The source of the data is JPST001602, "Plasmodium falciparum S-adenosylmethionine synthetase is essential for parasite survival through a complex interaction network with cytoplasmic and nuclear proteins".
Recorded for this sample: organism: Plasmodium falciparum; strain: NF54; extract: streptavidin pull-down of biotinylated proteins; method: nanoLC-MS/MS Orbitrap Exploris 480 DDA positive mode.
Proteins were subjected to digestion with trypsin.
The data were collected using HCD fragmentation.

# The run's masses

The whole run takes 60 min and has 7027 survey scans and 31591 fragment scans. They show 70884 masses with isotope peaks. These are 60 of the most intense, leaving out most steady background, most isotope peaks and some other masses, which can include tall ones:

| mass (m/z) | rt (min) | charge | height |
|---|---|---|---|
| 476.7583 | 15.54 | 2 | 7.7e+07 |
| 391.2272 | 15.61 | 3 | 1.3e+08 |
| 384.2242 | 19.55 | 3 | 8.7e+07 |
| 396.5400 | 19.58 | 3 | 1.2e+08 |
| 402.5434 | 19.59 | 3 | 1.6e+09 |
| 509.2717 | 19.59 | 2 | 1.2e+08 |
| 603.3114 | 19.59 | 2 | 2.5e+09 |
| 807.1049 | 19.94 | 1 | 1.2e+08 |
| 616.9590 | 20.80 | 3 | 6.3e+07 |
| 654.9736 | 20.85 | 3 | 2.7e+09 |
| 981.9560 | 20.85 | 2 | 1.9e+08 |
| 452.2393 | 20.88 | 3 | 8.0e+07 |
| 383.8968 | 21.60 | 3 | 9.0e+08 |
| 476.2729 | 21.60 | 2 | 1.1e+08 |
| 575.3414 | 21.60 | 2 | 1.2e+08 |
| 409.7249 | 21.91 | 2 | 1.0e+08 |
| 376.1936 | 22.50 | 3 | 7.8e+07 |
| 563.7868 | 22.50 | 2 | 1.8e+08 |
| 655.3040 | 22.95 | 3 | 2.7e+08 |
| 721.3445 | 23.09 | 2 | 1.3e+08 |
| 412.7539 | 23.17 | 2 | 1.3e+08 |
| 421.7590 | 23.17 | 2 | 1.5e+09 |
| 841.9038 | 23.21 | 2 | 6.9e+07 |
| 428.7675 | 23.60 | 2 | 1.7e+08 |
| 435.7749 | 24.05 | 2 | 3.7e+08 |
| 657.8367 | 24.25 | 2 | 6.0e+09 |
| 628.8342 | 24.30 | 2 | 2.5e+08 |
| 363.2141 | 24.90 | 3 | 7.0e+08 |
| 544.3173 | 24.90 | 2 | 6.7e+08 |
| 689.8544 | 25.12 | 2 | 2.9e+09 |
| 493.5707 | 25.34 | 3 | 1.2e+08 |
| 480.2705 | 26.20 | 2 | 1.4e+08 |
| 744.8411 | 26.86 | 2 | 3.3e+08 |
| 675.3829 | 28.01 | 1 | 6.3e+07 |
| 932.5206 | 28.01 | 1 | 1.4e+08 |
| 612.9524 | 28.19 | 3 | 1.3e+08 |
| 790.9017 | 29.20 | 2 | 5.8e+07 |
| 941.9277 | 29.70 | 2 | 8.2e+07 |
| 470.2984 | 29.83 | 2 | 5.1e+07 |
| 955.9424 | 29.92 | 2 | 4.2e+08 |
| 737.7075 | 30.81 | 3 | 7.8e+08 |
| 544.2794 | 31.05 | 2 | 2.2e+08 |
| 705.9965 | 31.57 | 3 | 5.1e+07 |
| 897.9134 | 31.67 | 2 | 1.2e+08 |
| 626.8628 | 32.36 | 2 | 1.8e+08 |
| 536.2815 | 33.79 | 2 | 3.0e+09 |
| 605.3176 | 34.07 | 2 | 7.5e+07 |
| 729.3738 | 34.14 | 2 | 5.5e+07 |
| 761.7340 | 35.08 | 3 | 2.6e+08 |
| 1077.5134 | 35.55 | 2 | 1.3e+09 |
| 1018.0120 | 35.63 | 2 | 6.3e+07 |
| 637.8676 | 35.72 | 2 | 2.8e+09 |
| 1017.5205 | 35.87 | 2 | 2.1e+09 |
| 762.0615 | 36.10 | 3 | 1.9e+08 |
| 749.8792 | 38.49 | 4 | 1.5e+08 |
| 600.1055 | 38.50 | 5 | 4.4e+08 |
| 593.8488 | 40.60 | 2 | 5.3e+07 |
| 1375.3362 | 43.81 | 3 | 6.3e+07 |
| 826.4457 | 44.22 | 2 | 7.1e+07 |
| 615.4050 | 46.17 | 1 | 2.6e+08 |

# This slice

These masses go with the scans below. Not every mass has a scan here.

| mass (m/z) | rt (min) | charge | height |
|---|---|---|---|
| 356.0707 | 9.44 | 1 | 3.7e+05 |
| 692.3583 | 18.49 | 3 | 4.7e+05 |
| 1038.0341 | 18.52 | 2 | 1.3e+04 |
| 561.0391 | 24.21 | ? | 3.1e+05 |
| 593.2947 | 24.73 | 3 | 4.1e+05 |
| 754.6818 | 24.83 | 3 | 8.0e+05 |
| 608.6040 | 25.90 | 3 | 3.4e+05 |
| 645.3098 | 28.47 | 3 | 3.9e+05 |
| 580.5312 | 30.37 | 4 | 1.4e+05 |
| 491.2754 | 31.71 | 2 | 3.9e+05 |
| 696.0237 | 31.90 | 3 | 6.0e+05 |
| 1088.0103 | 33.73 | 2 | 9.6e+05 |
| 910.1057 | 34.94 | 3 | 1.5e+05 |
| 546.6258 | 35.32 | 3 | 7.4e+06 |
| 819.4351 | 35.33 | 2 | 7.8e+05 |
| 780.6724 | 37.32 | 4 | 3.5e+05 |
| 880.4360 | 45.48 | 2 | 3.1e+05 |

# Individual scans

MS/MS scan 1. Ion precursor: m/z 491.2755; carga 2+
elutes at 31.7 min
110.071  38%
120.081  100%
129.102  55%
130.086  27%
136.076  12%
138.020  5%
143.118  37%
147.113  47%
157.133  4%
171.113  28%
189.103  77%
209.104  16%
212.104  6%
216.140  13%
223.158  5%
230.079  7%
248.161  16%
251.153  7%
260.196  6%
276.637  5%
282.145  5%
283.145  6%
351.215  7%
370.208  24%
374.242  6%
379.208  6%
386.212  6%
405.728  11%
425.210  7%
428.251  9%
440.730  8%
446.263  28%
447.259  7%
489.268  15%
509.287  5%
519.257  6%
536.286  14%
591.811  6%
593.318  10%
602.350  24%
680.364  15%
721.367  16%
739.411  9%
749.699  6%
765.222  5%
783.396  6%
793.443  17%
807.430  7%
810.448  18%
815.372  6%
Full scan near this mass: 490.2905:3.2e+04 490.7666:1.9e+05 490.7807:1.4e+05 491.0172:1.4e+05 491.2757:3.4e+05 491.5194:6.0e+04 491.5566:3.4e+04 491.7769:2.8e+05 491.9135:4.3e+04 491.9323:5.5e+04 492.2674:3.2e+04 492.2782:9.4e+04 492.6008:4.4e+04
Annotation: none made
Best match: unknown

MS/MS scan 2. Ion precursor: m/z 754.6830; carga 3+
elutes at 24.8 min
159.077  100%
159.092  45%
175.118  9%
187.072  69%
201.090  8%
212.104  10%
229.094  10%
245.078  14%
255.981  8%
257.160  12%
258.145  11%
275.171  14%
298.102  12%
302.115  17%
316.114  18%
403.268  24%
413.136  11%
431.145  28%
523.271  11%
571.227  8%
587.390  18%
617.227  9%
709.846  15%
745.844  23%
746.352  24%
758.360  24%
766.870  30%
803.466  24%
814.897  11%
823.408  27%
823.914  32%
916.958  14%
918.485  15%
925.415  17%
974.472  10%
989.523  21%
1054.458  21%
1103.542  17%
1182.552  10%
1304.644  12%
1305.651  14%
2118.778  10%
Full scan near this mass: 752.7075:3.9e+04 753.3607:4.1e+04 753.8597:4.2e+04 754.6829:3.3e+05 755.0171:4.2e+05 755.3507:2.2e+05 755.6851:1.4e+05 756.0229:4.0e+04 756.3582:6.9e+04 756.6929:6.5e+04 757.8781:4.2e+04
Annotation:
y2 275.171
y3 403.268
y5 587.390
y7 803.466
y8 918.485
y9 989.523
y12 1304.644
y13^2 709.846
y14^2 766.870
y15^2 823.408
b2 187.072
b3 316.114
b4 431.145
b5 617.227
y2-H2O 257.160
y2-NH3 258.145
y14-NH3^2 758.360
y15-NH3^2 814.897
b3-H2O 298.102
b4-H2O 413.136
a2 159.077
internal NN 229.094
internal ED 245.078
internal DW 302.115
imm(W) 159.092
y15^2 iso1 823.914
y12 iso1 1305.651
Best match: DAEDWLNNNSNADSEALKQK
Reliability: 99%

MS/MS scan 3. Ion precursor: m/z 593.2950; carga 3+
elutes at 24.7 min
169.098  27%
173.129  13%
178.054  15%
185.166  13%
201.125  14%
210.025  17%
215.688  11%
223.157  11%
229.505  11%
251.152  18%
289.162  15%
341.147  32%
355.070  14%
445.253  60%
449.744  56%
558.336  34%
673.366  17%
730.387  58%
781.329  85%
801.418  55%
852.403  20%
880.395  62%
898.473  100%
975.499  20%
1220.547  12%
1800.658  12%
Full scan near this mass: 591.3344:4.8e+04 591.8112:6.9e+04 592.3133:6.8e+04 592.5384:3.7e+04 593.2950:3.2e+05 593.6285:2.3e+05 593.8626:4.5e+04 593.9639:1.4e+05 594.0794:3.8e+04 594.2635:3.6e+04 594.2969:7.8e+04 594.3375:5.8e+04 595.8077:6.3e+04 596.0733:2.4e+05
Annotation:
y3 289.162
y5 445.253
y6 558.336
y7 673.366
y8 730.387
y9 801.418
y10 898.473
y10^2 449.744
b2 251.152
b7 781.329
b8 880.395
b12 1220.547
a2 223.157
a8 852.403
internal PA 169.098
internal PAGD 341.147
Best match: HIGPC[Carbamidomethyl]TDVPAGDIGVGGR
Reliability: 99%

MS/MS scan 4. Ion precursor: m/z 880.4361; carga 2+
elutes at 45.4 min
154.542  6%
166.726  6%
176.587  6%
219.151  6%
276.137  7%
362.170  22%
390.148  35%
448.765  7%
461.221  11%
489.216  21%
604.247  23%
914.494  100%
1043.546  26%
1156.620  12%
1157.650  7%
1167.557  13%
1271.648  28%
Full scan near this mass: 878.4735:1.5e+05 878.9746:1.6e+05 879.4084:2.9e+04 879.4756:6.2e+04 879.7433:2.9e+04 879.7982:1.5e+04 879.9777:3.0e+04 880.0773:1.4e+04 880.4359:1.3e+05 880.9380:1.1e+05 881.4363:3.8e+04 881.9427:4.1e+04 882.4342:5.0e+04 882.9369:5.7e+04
Annotation:
y8 914.494
y9 1043.546
y10 1156.620
y11 1271.648
b3 390.148
b4 489.216
b5 604.247
a4 461.221
internal FVD 362.170
Best match: C[Pyro-carbamidomethyl]VFVDLEPTVVDEVR
Reliability: 40%

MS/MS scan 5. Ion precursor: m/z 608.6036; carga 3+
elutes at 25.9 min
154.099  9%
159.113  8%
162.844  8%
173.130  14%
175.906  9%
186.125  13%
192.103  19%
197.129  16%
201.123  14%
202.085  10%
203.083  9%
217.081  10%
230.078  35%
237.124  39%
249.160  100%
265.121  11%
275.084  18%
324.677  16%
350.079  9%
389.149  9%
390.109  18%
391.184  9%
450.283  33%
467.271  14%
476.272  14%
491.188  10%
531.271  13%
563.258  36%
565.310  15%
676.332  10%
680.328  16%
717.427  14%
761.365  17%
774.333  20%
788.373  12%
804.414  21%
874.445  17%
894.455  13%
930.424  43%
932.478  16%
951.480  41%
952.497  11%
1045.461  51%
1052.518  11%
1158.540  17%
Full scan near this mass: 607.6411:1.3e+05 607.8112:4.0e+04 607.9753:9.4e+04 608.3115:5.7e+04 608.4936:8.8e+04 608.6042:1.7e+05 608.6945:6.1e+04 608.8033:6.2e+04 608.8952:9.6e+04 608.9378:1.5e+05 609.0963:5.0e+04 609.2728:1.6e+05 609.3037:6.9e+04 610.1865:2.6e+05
Annotation:
y3 450.283
y4 565.310
y5 680.328
y7 930.424
y8 1045.461
y9 1158.540
y12^2 774.333
a2 249.160
internal C[Carbamidomethyl]LD 389.149
internal DNC[Carbamidomethyl] 390.109
Best match: YIDNC[Carbamidomethyl]LDSYDDFRK
Reliability: 99%

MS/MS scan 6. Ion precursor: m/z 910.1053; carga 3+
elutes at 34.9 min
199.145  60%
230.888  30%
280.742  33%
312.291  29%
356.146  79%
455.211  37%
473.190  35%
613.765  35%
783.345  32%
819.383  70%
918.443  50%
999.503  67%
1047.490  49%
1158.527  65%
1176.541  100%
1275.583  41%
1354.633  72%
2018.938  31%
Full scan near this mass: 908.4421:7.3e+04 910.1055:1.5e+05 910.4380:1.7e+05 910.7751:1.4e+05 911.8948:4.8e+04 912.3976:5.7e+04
Annotation:
y7 819.383
y8 918.443
y9 1047.490
y10 1176.541
y11 1275.583
b2 199.145
b9 999.503
b12 1354.633
y10-H2O 1158.527
internal PEE 356.146
internal EEVD 473.190
Best match: VVEEEGEKVPEEVVEEVDEEVAEK
Reliability: 90%

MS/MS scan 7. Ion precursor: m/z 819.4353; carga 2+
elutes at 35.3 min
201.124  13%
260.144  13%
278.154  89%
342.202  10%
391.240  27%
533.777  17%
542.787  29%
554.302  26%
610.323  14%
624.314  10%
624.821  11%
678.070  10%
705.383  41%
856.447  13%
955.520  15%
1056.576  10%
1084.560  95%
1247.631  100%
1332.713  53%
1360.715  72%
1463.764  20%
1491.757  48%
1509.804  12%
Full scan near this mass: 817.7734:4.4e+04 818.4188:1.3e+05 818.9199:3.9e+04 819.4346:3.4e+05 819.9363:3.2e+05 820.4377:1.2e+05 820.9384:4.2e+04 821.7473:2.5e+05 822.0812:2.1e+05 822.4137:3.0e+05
Annotation:
y2 278.154
y3 391.240
y4 554.302
y12^2 705.383
b3 342.202
b9 955.520
b10 1084.560
b10^2 542.787
b11 1247.631
b11^2 624.314
b12 1360.715
b13 1491.757
y2-H2O 260.144
b10-H2O^2 533.777
a2 201.124
a10 1056.576
a12 1332.713
a13 1463.764
b11^2 iso1 624.821
Best match: LDLAGRDLTEYLMK
Reliability: 95%

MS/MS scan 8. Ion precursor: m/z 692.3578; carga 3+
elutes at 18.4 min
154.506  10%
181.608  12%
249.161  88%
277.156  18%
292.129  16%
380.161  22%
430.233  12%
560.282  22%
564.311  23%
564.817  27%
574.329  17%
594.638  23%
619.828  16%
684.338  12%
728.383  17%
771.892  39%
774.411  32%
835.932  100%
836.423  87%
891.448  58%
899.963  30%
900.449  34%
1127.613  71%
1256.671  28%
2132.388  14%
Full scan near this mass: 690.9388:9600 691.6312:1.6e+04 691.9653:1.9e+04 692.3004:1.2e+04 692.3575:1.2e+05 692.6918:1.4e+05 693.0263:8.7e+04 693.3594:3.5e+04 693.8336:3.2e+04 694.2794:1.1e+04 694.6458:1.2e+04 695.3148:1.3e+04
Annotation:
y5 574.329
y7 774.411
y10 1127.613
y10^2 564.311
y11 1256.671
y13^2 728.383
y14^2 771.892
y16^2 835.932
y17^2 899.963
b2 277.156
y11-H2O^2 619.828
y12-NH3^2 684.338
y17-NH3^2 891.448
a2 249.161
internal YQ 292.129
y10^2 iso1 564.817
Best match: IYQGASAQEPQKAEATNLR
Reliability: 90%

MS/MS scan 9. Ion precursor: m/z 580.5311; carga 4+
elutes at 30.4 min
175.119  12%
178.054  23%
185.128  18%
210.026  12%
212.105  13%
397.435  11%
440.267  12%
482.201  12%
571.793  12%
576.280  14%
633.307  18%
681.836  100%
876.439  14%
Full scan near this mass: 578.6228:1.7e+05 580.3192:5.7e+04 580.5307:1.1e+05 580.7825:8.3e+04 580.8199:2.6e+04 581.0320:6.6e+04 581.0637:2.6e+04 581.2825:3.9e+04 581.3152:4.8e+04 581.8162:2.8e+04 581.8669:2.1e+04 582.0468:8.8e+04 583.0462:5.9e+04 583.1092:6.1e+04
Annotation:
y1 175.119
y9^2 576.280
y10^2 633.307
y11^2 681.836
b4 482.201
internal AL 185.128
internal PN 212.105
Best match: EHNTLNTFPNMALNEDFRR
Reliability: 90%

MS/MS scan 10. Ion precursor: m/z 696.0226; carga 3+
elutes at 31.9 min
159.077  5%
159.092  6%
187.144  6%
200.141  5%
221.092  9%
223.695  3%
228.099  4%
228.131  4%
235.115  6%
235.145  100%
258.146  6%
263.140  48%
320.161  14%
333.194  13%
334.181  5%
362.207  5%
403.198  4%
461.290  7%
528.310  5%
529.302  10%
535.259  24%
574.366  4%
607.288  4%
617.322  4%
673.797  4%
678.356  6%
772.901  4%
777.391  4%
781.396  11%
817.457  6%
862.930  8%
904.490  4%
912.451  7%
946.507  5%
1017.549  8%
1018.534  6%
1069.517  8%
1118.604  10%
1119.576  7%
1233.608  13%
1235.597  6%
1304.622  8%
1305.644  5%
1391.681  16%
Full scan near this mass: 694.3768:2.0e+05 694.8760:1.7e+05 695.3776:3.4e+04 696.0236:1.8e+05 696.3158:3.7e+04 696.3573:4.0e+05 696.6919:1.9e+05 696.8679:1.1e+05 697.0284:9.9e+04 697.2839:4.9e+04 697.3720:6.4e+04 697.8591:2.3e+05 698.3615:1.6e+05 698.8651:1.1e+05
Annotation:
y2 333.194
y3 461.290
y4 574.366
y6 817.457
y7 946.507
y8 1017.549
y9 1118.604
y10 1233.608
y11 1304.622
y12 1391.681
y14^2 781.396
y15^2 862.930
y16^2 912.451
b2 263.140
b3 362.207
b10 1069.517
a2 235.145
internal SA 159.077
internal YG 221.092
internal GLS 258.146
internal VYG 320.161
imm(W) 159.092
Best match: YVVYGLSADTAEDQLKWK
Reliability: 99%

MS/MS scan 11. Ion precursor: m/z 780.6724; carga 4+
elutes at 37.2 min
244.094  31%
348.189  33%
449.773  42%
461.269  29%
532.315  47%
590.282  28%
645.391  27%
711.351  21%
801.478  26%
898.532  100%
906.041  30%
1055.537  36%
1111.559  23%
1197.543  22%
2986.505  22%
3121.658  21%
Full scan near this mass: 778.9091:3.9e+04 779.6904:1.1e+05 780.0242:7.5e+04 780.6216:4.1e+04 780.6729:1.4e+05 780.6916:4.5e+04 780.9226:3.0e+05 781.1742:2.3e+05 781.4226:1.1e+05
Annotation:
y3 348.189
y4 461.269
y5 532.315
y6 645.391
y8 801.478
y9 898.532
y9^2 449.773
b2 244.094
b13 1197.543
b22^2 1111.559
b13-H2O^2 590.282
Best match: NEISHVSTGGGASLELLEGKELPGVLALSNK
Reliability: 90%

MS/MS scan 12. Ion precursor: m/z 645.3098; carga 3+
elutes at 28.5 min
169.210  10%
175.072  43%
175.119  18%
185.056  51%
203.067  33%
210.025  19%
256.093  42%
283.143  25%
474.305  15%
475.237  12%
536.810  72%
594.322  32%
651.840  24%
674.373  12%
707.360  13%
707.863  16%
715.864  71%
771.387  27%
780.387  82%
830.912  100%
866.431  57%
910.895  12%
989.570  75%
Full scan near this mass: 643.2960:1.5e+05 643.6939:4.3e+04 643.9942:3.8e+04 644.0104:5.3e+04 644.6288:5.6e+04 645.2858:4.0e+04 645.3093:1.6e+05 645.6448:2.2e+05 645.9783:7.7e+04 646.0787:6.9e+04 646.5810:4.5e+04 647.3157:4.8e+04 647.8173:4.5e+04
Annotation:
y1 175.119
y4 474.305
y9^2 536.810
y10^2 594.322
y11^2 651.840
y12^2 715.864
y13^2 780.387
y14^2 830.912
y15^2 866.431
b2 203.067
y12-NH3^2 707.360
y13-H2O^2 771.387
b2-H2O 185.056
b3-H2O 256.093
a2 175.072
y12-NH3^2 iso1 707.863
Best match: DSATEQDDERIAESVLR
Reliability: 99%

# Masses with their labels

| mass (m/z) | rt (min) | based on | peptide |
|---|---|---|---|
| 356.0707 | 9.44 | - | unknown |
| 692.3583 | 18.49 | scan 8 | IYQGASAQEPQKAEATNLR |
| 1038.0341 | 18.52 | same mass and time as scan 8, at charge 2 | IYQGASAQEPQKAEATNLR |
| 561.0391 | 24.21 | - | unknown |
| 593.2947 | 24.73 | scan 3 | HIGPC[Carbamidomethyl]TDVPAGDIGVGGR |
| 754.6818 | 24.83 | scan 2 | DAEDWLNNNSNADSEALKQK |
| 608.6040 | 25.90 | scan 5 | YIDNC[Carbamidomethyl]LDSYDDFRK |
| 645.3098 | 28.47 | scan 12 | DSATEQDDERIAESVLR |
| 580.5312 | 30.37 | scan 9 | EHNTLNTFPNMALNEDFRR |
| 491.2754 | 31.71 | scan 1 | unknown |
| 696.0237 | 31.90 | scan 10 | YVVYGLSADTAEDQLKWK |
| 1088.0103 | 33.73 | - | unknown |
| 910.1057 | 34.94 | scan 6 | VVEEEGEKVPEEVVEEVDEEVAEK |
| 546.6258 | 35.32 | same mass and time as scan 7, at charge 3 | LDLAGRDLTEYLMK |
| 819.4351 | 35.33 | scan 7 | LDLAGRDLTEYLMK |
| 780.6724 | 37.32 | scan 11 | NEISHVSTGGGASLELLEGKELPGVLALSNK |
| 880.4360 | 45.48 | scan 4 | C[Pyro-carbamidomethyl]VFVDLEPTVVDEVR (only a guess) |